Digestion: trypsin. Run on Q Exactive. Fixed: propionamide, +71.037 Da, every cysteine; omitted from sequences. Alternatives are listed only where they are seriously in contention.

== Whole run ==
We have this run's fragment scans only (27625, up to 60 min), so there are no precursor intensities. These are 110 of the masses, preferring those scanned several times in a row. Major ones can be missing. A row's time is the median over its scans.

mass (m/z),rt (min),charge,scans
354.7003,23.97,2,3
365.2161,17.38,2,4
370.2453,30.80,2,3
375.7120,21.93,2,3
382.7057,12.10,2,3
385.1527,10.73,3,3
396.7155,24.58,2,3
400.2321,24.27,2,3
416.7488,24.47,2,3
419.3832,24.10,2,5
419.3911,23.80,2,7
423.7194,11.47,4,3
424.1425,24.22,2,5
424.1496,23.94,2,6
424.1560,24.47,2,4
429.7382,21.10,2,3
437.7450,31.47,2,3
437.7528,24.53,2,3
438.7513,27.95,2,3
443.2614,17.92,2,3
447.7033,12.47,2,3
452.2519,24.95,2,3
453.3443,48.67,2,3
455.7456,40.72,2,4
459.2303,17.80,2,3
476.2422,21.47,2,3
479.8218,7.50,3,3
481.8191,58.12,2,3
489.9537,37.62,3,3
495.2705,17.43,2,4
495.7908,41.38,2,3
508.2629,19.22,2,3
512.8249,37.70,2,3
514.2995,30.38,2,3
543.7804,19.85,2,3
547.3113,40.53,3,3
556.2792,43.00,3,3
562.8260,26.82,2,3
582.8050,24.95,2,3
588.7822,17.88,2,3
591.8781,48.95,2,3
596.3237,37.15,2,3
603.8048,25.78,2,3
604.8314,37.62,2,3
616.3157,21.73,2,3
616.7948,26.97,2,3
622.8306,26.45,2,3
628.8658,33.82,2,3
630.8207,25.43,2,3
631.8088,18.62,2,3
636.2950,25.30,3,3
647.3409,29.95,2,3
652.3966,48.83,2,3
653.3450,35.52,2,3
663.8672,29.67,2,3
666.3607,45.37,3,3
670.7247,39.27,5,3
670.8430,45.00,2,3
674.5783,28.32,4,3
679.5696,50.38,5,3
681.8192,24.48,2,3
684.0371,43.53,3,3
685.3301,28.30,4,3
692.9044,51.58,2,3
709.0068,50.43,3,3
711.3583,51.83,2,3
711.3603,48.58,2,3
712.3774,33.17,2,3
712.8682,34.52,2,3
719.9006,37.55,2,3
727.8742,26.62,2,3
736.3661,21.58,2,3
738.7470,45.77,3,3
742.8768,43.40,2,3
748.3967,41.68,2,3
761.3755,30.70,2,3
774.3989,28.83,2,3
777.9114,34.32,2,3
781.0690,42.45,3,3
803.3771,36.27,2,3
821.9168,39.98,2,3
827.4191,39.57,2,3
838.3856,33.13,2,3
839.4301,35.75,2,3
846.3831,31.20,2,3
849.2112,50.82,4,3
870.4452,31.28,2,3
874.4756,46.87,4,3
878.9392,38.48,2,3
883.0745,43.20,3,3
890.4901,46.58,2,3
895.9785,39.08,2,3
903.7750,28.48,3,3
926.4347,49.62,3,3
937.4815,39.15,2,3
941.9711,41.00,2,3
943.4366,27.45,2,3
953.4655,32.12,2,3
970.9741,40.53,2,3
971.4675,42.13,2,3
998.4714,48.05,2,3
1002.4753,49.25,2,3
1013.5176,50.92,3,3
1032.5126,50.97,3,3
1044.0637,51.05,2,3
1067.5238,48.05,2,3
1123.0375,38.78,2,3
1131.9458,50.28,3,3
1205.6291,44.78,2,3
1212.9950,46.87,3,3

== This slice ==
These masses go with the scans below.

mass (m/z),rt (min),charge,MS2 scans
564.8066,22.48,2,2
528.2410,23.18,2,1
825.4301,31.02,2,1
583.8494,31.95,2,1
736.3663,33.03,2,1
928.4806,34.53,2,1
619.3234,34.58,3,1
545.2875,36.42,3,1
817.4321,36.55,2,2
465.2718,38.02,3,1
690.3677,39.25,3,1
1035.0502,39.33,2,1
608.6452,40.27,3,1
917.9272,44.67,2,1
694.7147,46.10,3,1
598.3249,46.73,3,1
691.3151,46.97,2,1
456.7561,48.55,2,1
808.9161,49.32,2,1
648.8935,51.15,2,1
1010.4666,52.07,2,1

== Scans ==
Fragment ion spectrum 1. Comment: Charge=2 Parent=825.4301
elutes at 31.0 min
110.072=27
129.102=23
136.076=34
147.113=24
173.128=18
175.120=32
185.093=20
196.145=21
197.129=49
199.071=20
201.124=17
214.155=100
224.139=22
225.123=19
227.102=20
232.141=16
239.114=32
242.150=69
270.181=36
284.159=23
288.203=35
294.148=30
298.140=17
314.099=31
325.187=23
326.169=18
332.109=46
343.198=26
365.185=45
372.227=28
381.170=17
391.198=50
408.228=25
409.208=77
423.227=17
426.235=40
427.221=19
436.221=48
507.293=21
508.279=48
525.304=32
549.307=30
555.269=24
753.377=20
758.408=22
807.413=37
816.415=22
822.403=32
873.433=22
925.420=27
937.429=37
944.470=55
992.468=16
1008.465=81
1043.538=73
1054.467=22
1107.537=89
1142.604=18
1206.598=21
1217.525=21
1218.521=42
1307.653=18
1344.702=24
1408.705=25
Peptide call: QLTTVVADTGDIAAM(+15.99)K (65%); QITTVVADTGDIAAM(+15.99)K (35%)
Leucine and isoleucine cannot be told apart here.
Identified fragments for the first candidate:
y1-H2O+	129.102
y1+	147.113
TV-CO internal	173.128
TV internal	201.124
a2+	214.155
b2-H2O+	224.139
b2-NH3+	225.123
b2+	242.150
VVA internal	270.181
y2+	294.148
b3-H2O+	325.187
b3-NH3+	326.169
b3+	343.198
y3+	365.185
y4-CH4SO+	372.227
b4-H2O+	426.235
b4-NH3+	427.221
y4+	436.221
b5-H2O+	525.304
y5+	549.307
y8-CH4SO+	758.408
precursor-H2O++	816.415
y8+	822.403
y9-CH4SO+	873.433
y9+	937.429
y10-CH4SO+	944.470
y10+	1008.465
y11-CH4SO+	1043.538
y11+	1107.537
y12-CH4SO+	1142.604
y12+	1206.598
y13+	1307.653
y14-CH4SO+	1344.702
y14+	1408.705

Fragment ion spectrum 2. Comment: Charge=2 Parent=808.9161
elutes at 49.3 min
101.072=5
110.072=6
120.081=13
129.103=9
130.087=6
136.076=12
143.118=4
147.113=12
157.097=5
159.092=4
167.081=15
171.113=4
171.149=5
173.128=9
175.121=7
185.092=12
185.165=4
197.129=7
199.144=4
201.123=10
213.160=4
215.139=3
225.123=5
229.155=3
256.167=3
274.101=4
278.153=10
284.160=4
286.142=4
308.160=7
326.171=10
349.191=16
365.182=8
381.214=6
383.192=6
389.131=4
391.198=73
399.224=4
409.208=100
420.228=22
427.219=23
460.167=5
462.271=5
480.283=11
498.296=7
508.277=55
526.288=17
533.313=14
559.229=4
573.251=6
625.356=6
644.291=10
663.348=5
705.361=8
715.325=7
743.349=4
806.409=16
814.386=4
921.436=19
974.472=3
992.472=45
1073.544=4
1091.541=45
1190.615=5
Peptide call: (-17.03)-QLTTVVADTGDIAAMK (65%); (-17.03)-QITTVVADTGDIAAMK (35%)
Leucine and isoleucine cannot be told apart here.
Identified fragments for the first candidate:
immonium Q	101.072
y1-H2O+	129.103
y1-NH3+	130.087
VA-CO internal	143.118
y1+	147.113
VA internal	171.113
VV-CO internal	171.149
TV-CO internal	173.128
a2+	197.129
VV internal	199.144
TV internal	201.123
LT internal	215.139
b2+	225.123
IAA internal	256.167
DTG internal	274.101
y2+	278.153
VAD internal	286.142
b3-H2O+	308.160
b3+	326.171
y3+	349.191
DTGD internal	389.131
a4+	399.224
b4-H2O+	409.208
y4+	420.228
b4+	427.219
a5+	498.296
b5-H2O+	508.277
b5+	526.288
y5+	533.313
b6+	625.356
y7+	705.361
y8+	806.409
y9+	921.436
y10+	992.472
y11+	1091.541
y12+	1190.615

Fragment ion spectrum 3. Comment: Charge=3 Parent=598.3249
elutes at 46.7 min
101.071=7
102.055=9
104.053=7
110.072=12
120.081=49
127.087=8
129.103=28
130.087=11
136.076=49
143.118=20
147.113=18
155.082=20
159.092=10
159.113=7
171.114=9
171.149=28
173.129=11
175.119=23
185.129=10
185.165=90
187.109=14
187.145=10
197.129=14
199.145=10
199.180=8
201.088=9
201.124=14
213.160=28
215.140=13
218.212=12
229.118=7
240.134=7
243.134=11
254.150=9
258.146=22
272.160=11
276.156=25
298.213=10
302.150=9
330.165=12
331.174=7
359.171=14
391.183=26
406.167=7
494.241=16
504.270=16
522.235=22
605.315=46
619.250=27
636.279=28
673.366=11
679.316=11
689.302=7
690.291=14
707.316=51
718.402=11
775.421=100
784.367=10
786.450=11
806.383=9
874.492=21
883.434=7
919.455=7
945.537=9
Peptide call: VIPGFGYNAVGITLDEK (99%)
Identified fragments:
immonium E	102.055
immonium F	120.081
PG-CO internal	127.087
y1-H2O+	129.103
y1-NH3+	130.087
immonium Y	136.076
AV-CO internal	143.118
y1+	147.113
PG internal	155.082
AV internal	171.114
a2+	185.165
IT-CO internal	187.145
IT-H2O internal	197.129
LD-CO internal	201.124
b2+	213.160
IT internal	215.140
LD internal	229.118
GIT-H2O internal	254.150
y2-H2O+	258.146
GIT internal	272.160
y2+	276.156
PGF internal	302.150
TLD internal	330.165
PGFG internal	359.171
y3+	391.183
y4+	504.270
PGFGY internal	522.235
y5+	605.315
PGFGYN internal	636.279
y6+	718.402
y7+	775.421
y8+	874.492
y9+	945.537

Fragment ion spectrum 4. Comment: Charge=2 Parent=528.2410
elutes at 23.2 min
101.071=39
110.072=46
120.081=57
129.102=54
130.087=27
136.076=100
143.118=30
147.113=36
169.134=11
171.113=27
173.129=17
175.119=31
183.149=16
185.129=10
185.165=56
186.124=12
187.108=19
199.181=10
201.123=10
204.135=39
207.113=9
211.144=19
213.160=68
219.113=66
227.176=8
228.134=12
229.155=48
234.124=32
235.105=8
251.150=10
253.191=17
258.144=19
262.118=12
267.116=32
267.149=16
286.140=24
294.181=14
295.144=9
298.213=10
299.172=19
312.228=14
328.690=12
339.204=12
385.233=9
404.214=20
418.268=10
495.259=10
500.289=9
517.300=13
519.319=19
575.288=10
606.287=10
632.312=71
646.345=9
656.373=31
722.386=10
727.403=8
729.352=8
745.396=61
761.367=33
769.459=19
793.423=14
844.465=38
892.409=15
Peptide call: YMDELGAEK (99%)
Identified fragments:
y1-H2O+	129.102
y1-NH3+	130.087
immonium Y	136.076
y1+	147.113
y2-H2O+	258.144
a2+	267.116
y4+	404.214
y5+	517.300
y6+	646.345
y7+	761.367
y8+	892.409
Probable second peptide in the scan: VLVIGGSQGAR (2+), giving y1+ 175.119, b2+ 213.160, b3+ 312.228, y6+ 575.288, y7+ 632.312, y8+ 745.396, y9+ 844.465

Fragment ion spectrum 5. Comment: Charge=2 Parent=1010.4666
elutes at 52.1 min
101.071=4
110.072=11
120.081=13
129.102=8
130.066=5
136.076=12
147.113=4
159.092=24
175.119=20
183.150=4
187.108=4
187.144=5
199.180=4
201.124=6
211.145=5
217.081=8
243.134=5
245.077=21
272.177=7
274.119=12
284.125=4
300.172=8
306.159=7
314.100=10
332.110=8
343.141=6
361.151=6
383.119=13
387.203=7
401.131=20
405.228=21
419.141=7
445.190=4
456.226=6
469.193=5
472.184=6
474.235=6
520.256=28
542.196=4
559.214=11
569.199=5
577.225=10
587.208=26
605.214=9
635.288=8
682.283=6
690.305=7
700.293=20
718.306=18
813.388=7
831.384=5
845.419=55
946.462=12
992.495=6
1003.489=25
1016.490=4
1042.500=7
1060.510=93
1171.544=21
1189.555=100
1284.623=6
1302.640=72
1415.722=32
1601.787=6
Peptide call: DESSWLIEGGTPIDDVMR (90%)
Identified fragments:
immonium W	159.092
y1+	175.119
PI-CO internal	183.150
PI internal	211.145
a2+	217.081
IE internal	243.134
b2+	245.077
WL-CO internal	272.177
SW internal	274.119
WL internal	300.172
y2+	306.159
b3-H2O+	314.100
b3+	332.110
SSW-H2O internal	343.141
SSW internal	361.151
SWL internal	387.203
b4-H2O+	401.131
y3+	405.228
b4+	419.141
SSWL internal	474.235
y4+	520.256
b5-H2O+	587.208
y5+	635.288
b6-H2O+	700.293
b6+	718.306
b7+	831.384
y7+	845.419
y8+	946.462
y9+	1003.489
y10-H2O+	1042.500
y10+	1060.510
y11-H2O+	1171.544
y11+	1189.555
y12-H2O+	1284.623
y12+	1302.640
y13+	1415.722
y14+	1601.787

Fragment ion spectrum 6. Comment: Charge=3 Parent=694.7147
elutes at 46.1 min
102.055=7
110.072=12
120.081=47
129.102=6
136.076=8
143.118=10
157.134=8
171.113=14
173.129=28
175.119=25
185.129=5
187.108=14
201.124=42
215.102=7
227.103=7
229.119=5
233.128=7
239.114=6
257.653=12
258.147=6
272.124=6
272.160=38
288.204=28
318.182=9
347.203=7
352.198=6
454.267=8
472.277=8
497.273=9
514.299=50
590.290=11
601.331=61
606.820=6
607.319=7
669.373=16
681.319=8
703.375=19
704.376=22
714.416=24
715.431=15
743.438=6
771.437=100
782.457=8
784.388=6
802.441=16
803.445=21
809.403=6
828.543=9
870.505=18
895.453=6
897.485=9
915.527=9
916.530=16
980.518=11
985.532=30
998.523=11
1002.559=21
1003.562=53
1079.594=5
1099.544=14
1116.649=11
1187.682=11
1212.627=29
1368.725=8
Peptide call: IGFITHIDTVDVGLSPEIR (99%)
Identified fragments:
immonium E	102.055
immonium H	110.072
immonium F	120.081
a2+	143.118
b2+	171.113
TV-CO internal	173.129
y1+	175.119
VD-CO internal	187.108
TV internal	201.124
VD internal	215.102
PE internal	227.103
ID internal	229.119
TH internal	239.114
y4++	257.653
GLS internal	258.147
DVG internal	272.124
y2+	288.204
b3+	318.182
ITH internal	352.198
y4-NH3+	497.273
y4+	514.299
y5+	601.331
b11++	606.820
b11++ iso1	607.319
b6+	669.373
y6+	714.416
y7+	771.437
b7+	782.457
y8+	870.505
b8+	897.485
b9-H2O+	980.518
y9+	985.532
b9+	998.523
b10-H2O+	1079.594
b11+	1212.627
b13+	1368.725

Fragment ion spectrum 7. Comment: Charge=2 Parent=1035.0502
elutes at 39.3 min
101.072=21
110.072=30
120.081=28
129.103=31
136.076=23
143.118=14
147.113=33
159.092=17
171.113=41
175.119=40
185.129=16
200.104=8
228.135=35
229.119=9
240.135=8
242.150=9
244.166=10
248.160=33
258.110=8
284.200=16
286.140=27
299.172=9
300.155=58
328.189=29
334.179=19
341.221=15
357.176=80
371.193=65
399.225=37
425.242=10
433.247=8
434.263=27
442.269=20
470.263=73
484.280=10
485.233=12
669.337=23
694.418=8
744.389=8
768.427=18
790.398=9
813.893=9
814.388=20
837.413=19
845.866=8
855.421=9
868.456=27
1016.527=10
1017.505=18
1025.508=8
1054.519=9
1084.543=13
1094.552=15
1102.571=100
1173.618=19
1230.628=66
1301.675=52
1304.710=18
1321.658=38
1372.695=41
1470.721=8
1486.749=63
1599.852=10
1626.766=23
Peptide call: VAIDAINAAGAPHCFLSVTK (99%)
Identified fragments:
immonium H	110.072
immonium F	120.081
y1-H2O+	129.103
a2+	143.118
y1+	147.113
b2+	171.113
AI internal	185.129
AAG internal	200.104
IN internal	228.135
ID internal	229.119
y2+	248.160
b3+	284.200
AIN internal	299.172
AID internal	300.155
AIDA internal	371.193
b4+	399.225
y4+	434.263
a5+	442.269
b5+	470.263
y6+	694.418
b8+	768.427
y7+	868.456
y9-H2O+	1084.543
y9+	1102.571
y10+	1173.618
y11+	1230.628
y12+	1301.675
y13+	1372.695
y14+	1486.749
y15+	1599.852

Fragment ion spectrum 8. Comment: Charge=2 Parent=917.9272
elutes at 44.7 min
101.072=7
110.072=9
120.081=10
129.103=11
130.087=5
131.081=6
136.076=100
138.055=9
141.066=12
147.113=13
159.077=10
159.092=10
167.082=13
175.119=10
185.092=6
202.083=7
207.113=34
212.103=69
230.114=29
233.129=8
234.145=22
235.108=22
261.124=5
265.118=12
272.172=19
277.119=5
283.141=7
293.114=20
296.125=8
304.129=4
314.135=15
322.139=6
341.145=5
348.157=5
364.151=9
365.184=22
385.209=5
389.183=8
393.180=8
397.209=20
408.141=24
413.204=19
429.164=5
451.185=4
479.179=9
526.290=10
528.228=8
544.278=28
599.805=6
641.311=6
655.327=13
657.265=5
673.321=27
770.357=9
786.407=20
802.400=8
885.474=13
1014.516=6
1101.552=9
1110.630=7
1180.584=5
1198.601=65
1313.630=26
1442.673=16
Peptide call: ASAYEDPSEVIEFYSK (99%)
Identified fragments:
immonium F	120.081
y1-H2O+	129.103
y1-NH3+	130.087
a2+	131.081
immonium Y	136.076
b2-H2O+	141.066
y1+	147.113
b2+	159.077
PS-H2O internal	167.082
PS internal	185.092
AY-CO internal	207.113
b3-H2O+	212.103
b3+	230.114
y2+	234.145
AY internal	235.108
YE-CO internal	265.118
EF internal	277.119
YE internal	293.114
PSE-H2O internal	296.125
SAY-H2O internal	304.129
PSE internal	314.135
SAY internal	322.139
AYE internal	364.151
a4+	365.184
b4+	393.180
y3+	397.209
YED internal	408.141
PSEV internal	413.204
EDPS internal	429.164
SAYE internal	451.185
AYED internal	479.179
PSEVI internal	526.290
y4+	544.278
y10++	599.805
PSEVIE internal	655.327
y5+	673.321
y6+	786.407
y7+	885.474
y8+	1014.516
y9+	1101.552
y10-H2O+	1180.584
y10+	1198.601
y11+	1313.630
y12+	1442.673

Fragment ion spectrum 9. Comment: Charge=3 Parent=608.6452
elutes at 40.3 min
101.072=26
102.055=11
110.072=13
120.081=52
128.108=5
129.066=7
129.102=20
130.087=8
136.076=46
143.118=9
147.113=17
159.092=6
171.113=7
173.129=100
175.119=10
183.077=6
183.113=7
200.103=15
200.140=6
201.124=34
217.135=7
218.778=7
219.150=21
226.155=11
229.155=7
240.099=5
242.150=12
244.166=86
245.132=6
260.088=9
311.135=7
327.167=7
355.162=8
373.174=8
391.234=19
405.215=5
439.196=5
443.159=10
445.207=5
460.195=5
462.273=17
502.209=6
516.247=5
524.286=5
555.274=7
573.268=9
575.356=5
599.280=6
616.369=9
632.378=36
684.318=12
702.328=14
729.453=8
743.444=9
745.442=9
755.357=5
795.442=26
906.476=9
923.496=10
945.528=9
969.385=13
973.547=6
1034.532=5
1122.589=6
Peptide call: TVGDSLEAQQYGIAFPK (99%)
Identified fragments:
immonium Q	101.072
immonium E	102.055
immonium F	120.081
y1-H2O+	129.102
y1-NH3+	130.087
immonium Y	136.076
GI-CO internal	143.118
y1+	147.113
GI internal	171.113
a2+	173.129
b2-H2O+	183.113
AQ internal	200.103
b2+	201.124
y2-H2O+	226.155
GIA internal	242.150
y2+	244.166
GDS internal	260.088
b4-H2O+	355.162
b4+	373.174
y3+	391.234
YGIA internal	405.215
y4+	462.273
b6-H2O+	555.274
y5+	575.356
y6+	632.378
b7-H2O+	684.318
b7+	702.328
b8-H2O+	755.357
y7+	795.442
y8-NH3+	906.476
y8+	923.496
y9-NH3+	1034.532
y10+	1122.589

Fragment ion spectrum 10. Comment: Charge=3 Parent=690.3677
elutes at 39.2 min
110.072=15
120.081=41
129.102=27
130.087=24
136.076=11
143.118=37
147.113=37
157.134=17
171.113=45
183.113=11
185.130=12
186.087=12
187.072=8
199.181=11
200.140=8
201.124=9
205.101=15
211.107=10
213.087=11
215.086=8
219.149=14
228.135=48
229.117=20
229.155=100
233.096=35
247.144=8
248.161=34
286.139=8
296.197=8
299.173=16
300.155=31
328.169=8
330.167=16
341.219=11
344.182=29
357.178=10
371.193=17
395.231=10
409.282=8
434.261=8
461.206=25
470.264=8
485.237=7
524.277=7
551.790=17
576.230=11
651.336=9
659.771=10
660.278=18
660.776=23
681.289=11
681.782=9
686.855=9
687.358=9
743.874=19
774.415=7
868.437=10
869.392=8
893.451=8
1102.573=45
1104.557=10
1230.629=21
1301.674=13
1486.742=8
The same neutral mass as scan 7, in a different charge state and at about the same time. Shared peaks include scan 7's b5+, y1+, y2+, y4+, y9+, y11+, y12+ and y14+.
Peptide call: VAIDAINAAGAPHCFLSVTK (99%)
Identified fragments:
immonium H	110.072
immonium F	120.081
y1-H2O+	129.102
y1-NH3+	130.087
a2+	143.118
y1+	147.113
b2+	171.113
y2+	248.161
AIN internal	299.173
AID internal	300.155
AIDA internal	371.193
y4+	434.261
b5+	470.264
y9++	551.790
y12++	651.336
y13++	686.855
y13++ iso1	687.358
y14++	743.874
y17++	893.451
y9+	1102.573
y11+	1230.629
y12+	1301.674
y14+	1486.742

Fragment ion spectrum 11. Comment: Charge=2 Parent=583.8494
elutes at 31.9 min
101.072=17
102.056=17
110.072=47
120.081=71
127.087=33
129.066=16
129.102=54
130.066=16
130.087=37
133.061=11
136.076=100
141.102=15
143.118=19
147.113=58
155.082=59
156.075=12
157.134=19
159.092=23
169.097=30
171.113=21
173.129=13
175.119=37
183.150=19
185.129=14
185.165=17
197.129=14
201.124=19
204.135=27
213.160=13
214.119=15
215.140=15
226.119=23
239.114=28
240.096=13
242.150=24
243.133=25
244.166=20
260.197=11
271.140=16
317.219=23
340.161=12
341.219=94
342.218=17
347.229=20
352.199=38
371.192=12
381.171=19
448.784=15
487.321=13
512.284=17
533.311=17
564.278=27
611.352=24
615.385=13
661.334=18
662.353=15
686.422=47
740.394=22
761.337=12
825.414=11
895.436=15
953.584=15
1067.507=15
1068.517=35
Peptide call: VNGPIAQAVLGK (50%); VNGPIAQAVIGK (50%)
Leucine and isoleucine cannot be told apart here.
Identified fragments for the first candidate:
immonium Q	101.072
y1-H2O+	129.102
y1-NH3+	130.087
y1+	147.113
y2+	204.135
b2+	214.119
b3+	271.140
y3+	317.219
y9++	448.784
y5+	487.321
y6+	615.385
y7+	686.422
y10+	953.584

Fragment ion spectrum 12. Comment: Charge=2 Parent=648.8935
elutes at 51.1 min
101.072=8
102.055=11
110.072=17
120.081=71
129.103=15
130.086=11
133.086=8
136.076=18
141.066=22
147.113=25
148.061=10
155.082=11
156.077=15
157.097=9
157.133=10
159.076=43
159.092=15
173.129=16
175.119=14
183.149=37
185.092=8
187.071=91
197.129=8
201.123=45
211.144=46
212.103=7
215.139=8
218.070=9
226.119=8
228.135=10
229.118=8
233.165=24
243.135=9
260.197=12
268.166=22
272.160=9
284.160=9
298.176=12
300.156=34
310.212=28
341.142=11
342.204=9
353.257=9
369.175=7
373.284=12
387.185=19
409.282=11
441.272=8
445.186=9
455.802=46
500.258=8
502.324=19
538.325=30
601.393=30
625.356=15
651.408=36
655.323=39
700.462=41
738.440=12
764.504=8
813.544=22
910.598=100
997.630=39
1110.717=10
Peptide call: GELSPLVVELIK (99%)
Identified fragments:
immonium E	102.055
y1-H2O+	129.103
y1-NH3+	130.086
y1+	147.113
SP-CO internal	157.097
a2+	159.076
LS-CO internal	173.129
PL-CO internal	183.149
SP internal	185.092
b2+	187.071
LS internal	201.123
PL internal	211.144
EL-CO internal	215.139
VE internal	229.118
EL internal	243.135
y2+	260.197
a3+	272.160
LSP internal	298.176
b3+	300.156
PLV internal	310.212
VEL internal	342.204
b4-H2O+	369.175
y3+	373.284
b4+	387.185
PLVV internal	409.282
LVVE internal	441.272
y8++	455.802
y4+	502.324
PLVVE internal	538.325
y5+	601.393
PLVVEL internal	651.408
y6+	700.462
y7+	813.544
y8+	910.598
y9+	997.630
y10+	1110.717

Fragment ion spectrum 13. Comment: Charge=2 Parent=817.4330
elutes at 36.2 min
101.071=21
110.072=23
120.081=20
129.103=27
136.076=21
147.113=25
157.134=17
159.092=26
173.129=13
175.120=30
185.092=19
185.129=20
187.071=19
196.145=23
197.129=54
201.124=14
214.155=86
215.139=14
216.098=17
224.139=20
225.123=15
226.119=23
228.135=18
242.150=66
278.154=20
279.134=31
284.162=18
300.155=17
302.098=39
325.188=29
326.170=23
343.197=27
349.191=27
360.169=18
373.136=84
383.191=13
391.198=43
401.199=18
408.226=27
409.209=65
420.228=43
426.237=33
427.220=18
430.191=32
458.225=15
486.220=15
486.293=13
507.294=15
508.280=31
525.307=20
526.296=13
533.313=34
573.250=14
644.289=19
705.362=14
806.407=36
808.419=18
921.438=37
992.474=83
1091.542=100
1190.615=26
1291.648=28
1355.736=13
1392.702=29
Peptide call: QLTTVVADTGDIAAMK (60%); QITTVVADTGDIAAMK (30%)
Leucine and isoleucine cannot be told apart here.
Identified fragments for the first candidate:
a1+	101.071
y1-H2O+	129.103
y1+	147.113
IA-CO internal	157.134
TV-CO internal	173.129
IA internal	185.129
AD internal	187.071
LT-H2O internal	197.129
TV internal	201.124
a2+	214.155
LT internal	215.139
b2-H2O+	224.139
b2-NH3+	225.123
b2+	242.150
y2+	278.154
DIA internal	300.155
b3-H2O+	325.188
b3-NH3+	326.170
b3+	343.197
y3+	349.191
y4+	420.228
b4-H2O+	426.237
b4-NH3+	427.220
b5-H2O+	525.307
y5+	533.313
y7+	705.362
y8+	806.407
precursor-H2O++	808.419
y9+	921.438
y10+	992.474
y11+	1091.542
y12+	1190.615
y13+	1291.648
y14+	1392.702

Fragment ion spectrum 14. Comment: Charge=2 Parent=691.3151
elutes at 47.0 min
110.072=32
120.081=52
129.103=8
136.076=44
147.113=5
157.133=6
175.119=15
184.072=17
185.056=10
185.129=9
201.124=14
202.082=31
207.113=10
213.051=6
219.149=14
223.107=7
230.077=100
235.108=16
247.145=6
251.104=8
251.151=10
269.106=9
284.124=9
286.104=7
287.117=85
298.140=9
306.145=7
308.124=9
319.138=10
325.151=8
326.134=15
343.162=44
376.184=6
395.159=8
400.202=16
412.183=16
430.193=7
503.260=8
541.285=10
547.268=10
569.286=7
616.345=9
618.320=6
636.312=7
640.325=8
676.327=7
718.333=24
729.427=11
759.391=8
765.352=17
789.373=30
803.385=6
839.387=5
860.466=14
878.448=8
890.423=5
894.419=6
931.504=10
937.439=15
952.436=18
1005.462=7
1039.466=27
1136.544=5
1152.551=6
Peptide call: NDLSYAGNFLHM (99%)
Identified fragments:
immonium H	110.072
immonium F	120.081
immonium Y	136.076
LS internal	201.124
a2+	202.082
YA-CO internal	207.113
b2-NH3+	213.051
SY-CO internal	223.107
b2+	230.077
YA internal	235.108
SY internal	251.104
LH internal	251.151
y2-H2O+	269.106
y2+	287.117
GNF internal	319.138
b3-H2O+	325.151
b3-NH3+	326.134
b3+	343.162
y3+	400.202
b4-H2O+	412.183
b4+	430.193
y4+	547.268
y6+	718.333
y7+	789.373
y8+	952.436
y9+	1039.466
y10+	1152.551

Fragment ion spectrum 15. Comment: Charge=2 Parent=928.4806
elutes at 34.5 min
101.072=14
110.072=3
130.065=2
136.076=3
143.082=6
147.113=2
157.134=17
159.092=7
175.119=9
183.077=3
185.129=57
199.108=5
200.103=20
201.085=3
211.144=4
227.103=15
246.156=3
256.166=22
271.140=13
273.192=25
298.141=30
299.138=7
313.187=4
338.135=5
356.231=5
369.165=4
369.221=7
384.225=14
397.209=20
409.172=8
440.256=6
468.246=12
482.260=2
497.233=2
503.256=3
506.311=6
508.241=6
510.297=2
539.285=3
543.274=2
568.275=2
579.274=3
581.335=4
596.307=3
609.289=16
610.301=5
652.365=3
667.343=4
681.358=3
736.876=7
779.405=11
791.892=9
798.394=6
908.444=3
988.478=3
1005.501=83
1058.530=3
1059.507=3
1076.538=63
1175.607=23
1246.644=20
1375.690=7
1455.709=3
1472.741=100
Peptide call: IAAQPEAVAPEGSEFLAR (99%)
Identified fragments:
immonium Q	101.072
AA internal	143.082
a2+	157.134
y1+	175.119
EA-H2O internal	183.077
b2+	185.129
PE-CO internal	199.108
AQ internal	200.103
EA internal	201.085
PE internal	227.103
y2+	246.156
b3+	256.166
AAQ internal	271.140
PEA internal	298.141
a4+	356.231
b4+	384.225
PEAV internal	397.209
PEAVA internal	468.246
y9++	503.256
y4+	506.311
b7+	681.358
y14++	736.876
y7+	779.405
y15-H2O++	791.892
y8+	908.444
y9-NH3+	988.478
y9+	1005.501
y10-H2O+	1058.530
y10-NH3+	1059.507
y10+	1076.538
y11+	1175.607
y12+	1246.644
y13+	1375.690
y14-NH3+	1455.709
y14+	1472.741

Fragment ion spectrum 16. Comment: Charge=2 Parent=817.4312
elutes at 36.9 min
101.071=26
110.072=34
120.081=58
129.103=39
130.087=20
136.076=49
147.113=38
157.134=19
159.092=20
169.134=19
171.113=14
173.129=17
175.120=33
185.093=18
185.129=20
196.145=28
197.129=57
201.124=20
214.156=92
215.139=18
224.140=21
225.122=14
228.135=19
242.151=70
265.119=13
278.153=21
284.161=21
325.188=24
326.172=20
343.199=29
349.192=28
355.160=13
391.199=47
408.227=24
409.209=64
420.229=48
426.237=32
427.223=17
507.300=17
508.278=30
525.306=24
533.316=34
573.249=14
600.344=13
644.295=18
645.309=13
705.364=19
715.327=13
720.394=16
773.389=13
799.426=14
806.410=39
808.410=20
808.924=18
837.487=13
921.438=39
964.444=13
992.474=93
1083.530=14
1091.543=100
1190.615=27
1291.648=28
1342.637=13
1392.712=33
Peptide call: QLTTVVADTGDIAAMK (65%); QITTVVADTGDIAAMK (35%)
Leucine and isoleucine cannot be told apart here.
Identified fragments for the first candidate:
a1+	101.071
y1-H2O+	129.103
y1-NH3+	130.087
y1+	147.113
IA-CO internal	157.134
VA internal	171.113
TV-CO internal	173.129
IA internal	185.129
LT-H2O internal	197.129
TV internal	201.124
a2+	214.156
LT internal	215.139
b2-H2O+	224.140
b2-NH3+	225.122
b2+	242.151
y2+	278.153
b3-H2O+	325.188
b3-NH3+	326.172
b3+	343.199
y3+	349.192
y4+	420.229
b4-H2O+	426.237
b4-NH3+	427.223
b5-H2O+	525.306
y5+	533.316
y7+	705.364
y8+	806.410
y9+	921.438
y10+	992.474
b11-H2O+	1083.530
y11+	1091.543
y12+	1190.615
y14+	1392.712

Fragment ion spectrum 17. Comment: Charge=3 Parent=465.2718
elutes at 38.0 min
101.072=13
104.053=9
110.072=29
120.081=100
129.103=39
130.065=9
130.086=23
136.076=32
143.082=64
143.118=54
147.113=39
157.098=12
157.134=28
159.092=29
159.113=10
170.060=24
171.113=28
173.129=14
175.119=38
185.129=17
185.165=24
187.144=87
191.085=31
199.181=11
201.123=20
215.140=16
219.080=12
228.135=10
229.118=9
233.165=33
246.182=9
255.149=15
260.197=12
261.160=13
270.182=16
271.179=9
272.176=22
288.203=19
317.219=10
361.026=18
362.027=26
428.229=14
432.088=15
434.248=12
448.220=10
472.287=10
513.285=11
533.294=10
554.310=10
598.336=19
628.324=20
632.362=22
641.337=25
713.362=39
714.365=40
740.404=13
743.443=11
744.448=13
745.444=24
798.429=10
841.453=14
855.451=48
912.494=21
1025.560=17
Peptide call: VGIVGLGGLGHMGVK (99%)
Identified fragments:
immonium M	104.053
immonium H	110.072
a2+	129.103
y1-NH3+	130.086
y1+	147.113
b2+	157.098
GLG internal	228.135
y2+	246.182
b3+	270.182
y9++	428.229
y4+	434.248
y11++	513.285
y12-NH3++	554.310
y6+	628.324
y8+	798.429
y9+	855.451
y11+	1025.560

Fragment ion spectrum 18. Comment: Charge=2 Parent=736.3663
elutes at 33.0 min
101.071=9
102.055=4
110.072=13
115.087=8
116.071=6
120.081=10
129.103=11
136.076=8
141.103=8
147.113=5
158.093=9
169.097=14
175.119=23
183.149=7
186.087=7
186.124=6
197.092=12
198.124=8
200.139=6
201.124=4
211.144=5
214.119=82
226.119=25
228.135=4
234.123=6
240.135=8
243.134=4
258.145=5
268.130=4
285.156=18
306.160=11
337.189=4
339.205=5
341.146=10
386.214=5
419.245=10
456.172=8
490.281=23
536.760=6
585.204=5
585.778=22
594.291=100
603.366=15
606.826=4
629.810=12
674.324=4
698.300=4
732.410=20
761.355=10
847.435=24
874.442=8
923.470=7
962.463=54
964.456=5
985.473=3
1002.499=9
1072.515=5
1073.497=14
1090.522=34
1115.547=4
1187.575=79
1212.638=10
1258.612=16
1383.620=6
Peptide call: VNAPQDDEIALMR (99%)
Identified fragments:
immonium Q	101.071
immonium E	102.055
AP-CO internal	141.103
y1-NH3+	158.093
AP internal	169.097
y1+	175.119
NA internal	186.087
a2+	186.124
b2-NH3+	197.092
PQ-CO internal	198.124
b2+	214.119
PQ internal	226.119
EI internal	243.134
b3-NH3+	268.130
b3+	285.156
y2+	306.160
PQD internal	341.146
y3+	419.245
PQDD internal	456.172
y4+	490.281
y9-H2O++	536.760
y10-NH3++	585.778
y10++	594.291
y5+	603.366
y11++	629.810
PQDDEI internal	698.300
y6+	732.410
y7+	847.435
y8+	962.463
y9-H2O+	1072.515
y9-NH3+	1073.497
y9+	1090.522
y10+	1187.575
y11+	1258.612

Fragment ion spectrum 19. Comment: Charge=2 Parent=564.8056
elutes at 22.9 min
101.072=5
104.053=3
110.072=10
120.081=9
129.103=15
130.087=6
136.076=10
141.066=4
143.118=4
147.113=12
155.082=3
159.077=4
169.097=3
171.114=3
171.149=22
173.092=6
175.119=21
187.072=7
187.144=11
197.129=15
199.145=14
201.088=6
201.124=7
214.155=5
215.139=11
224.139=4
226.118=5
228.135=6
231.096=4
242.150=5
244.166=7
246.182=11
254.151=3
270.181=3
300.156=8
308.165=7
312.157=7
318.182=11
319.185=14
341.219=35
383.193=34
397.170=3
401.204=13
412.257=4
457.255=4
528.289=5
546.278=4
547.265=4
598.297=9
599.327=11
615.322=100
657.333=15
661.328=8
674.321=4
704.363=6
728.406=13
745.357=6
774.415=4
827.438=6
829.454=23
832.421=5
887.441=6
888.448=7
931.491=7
Peptide call: ADITIPQSQR (99%)
Identified fragments:
immonium Q	101.072
a2+	159.077
y1+	175.119
b2+	187.072
b3+	300.156
y5++	308.165
b4-H2O+	383.193
b4+	401.204
y5-NH3+	598.297
y5+	615.322
y6+	728.406
y7+	829.454

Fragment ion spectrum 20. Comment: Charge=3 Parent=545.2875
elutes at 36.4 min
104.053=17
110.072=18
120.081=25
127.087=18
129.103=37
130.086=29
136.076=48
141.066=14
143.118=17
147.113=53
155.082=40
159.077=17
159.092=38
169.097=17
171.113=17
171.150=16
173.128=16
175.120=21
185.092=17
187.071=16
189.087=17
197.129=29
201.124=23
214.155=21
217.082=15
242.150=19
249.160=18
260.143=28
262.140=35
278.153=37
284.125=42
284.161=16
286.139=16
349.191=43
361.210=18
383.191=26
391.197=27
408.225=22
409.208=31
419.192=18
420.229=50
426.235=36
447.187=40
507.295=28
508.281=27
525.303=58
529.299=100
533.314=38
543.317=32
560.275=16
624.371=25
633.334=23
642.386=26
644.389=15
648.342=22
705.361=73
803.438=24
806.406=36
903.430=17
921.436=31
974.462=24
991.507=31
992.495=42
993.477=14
Peptide call: QLTTVVADTGDIAAMK (65%); QITTVVADTGDIAAMK (35%)
Leucine and isoleucine cannot be told apart here.
Identified fragments for the first candidate:
immonium M	104.053
y1-H2O+	129.103
y1-NH3+	130.086
y1+	147.113
a2+	214.155
b2+	242.150
y2-H2O+	260.143
y2+	278.153
VAD internal	286.139
y3+	349.191
y4+	420.229
b4-H2O+	426.235
b5-H2O+	525.303
y5+	533.314
b5+	543.317
b6-H2O+	624.371
b6+	642.386
y6+	648.342
y7+	705.361
y8+	806.406
y9-H2O+	903.430
y9+	921.436
y10-H2O+	974.462

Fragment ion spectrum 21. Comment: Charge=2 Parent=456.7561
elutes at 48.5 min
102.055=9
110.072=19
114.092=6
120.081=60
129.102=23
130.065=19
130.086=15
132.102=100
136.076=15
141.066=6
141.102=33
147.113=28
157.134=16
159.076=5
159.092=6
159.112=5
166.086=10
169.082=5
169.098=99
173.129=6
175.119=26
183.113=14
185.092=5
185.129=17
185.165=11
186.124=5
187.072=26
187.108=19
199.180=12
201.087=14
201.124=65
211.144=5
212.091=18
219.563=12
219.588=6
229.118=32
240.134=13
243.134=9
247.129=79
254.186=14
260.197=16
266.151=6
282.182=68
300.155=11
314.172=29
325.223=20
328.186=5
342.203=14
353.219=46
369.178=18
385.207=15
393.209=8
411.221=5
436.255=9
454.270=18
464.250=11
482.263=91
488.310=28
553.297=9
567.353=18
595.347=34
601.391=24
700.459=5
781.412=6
Peptide call: PAIAELADL (99%)
Identified fragments:
immonium E	102.055
y1-H2O+	114.092
y1+	132.102
a2+	141.102
AI-CO internal	157.134
AD-CO internal	159.076
b2+	169.098
AI internal	185.129
AD internal	187.072
AE internal	201.087
y2-H2O+	229.118
EL internal	243.134
y2+	247.129
a3+	254.186
b3+	282.182
y3-H2O+	300.155
IAE internal	314.172
a4+	325.223
b4+	353.219
AIAE internal	385.207
a5+	454.270
b5-H2O+	464.250
b5+	482.263
a6+	567.353
b6+	595.347
b8+	781.412

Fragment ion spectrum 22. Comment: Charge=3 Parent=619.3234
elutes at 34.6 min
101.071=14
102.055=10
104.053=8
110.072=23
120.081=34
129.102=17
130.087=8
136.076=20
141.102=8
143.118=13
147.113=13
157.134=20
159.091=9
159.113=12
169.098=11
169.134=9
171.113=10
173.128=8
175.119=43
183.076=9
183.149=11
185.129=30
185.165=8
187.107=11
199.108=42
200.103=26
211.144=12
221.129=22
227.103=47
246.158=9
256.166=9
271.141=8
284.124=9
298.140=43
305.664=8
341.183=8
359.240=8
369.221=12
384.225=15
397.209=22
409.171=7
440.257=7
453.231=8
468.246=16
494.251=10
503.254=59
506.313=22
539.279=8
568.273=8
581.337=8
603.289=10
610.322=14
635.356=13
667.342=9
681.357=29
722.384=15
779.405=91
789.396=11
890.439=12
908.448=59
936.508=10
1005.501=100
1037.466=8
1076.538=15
The same neutral mass as scan 15, at another charge and at about the same time. Recurring here: that scan's y1+, y2+, y4+, y7+, y8+, y9+, y9++ and y10+.
Peptide call: IAAQPEAVAPEGSEFLAR (99%)
Identified fragments:
immonium Q	101.071
immonium E	102.055
immonium F	120.081
AP-CO internal	141.102
AV-CO internal	143.118
a2+	157.134
AP internal	169.098
AV internal	171.113
y1+	175.119
b2+	185.129
PE-CO internal	199.108
AQ internal	200.103
PE internal	227.103
y2+	246.158
b3+	256.166
AAQ internal	271.141
PEG internal	284.124
PEA internal	298.140
y3+	359.240
b4+	384.225
PEAV internal	397.209
PEAVA internal	468.246
y9-H2O++	494.251
y9++	503.254
y4+	506.313
b6+	610.322
y5+	635.356
b7+	681.357
y6+	722.384
y7+	779.405
y8-H2O+	890.439
y8+	908.448
y9+	1005.501
y10+	1076.538

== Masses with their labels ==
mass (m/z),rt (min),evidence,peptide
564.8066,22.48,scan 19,ADITIPQSQR
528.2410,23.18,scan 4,YMDELGAEK
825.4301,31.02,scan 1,QLTTVVADTGDIAAM(+15.99)K (I or L uncertain)
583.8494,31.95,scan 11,VNGPIAQAVLGK (I or L uncertain)
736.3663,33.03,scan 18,VNAPQDDEIALMR
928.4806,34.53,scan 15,IAAQPEAVAPEGSEFLAR
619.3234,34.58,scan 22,IAAQPEAVAPEGSEFLAR
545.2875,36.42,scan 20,QLTTVVADTGDIAAMK (I or L uncertain)
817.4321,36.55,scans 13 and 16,QLTTVVADTGDIAAMK (I or L uncertain)
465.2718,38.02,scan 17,VGIVGLGGLGHMGVK
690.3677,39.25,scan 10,VAIDAINAAGAPHCFLSVTK
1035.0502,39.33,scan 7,VAIDAINAAGAPHCFLSVTK
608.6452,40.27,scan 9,TVGDSLEAQQYGIAFPK
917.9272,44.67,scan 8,ASAYEDPSEVIEFYSK
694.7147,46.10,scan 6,IGFITHIDTVDVGLSPEIR
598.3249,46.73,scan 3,VIPGFGYNAVGITLDEK
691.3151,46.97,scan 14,NDLSYAGNFLHM
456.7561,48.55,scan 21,PAIAELADL
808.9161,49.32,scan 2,(-17.03)-QLTTVVADTGDIAAMK (I or L uncertain)
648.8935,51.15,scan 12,GELSPLVVELIK
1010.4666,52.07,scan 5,DESSWLIEGGTPIDDVMR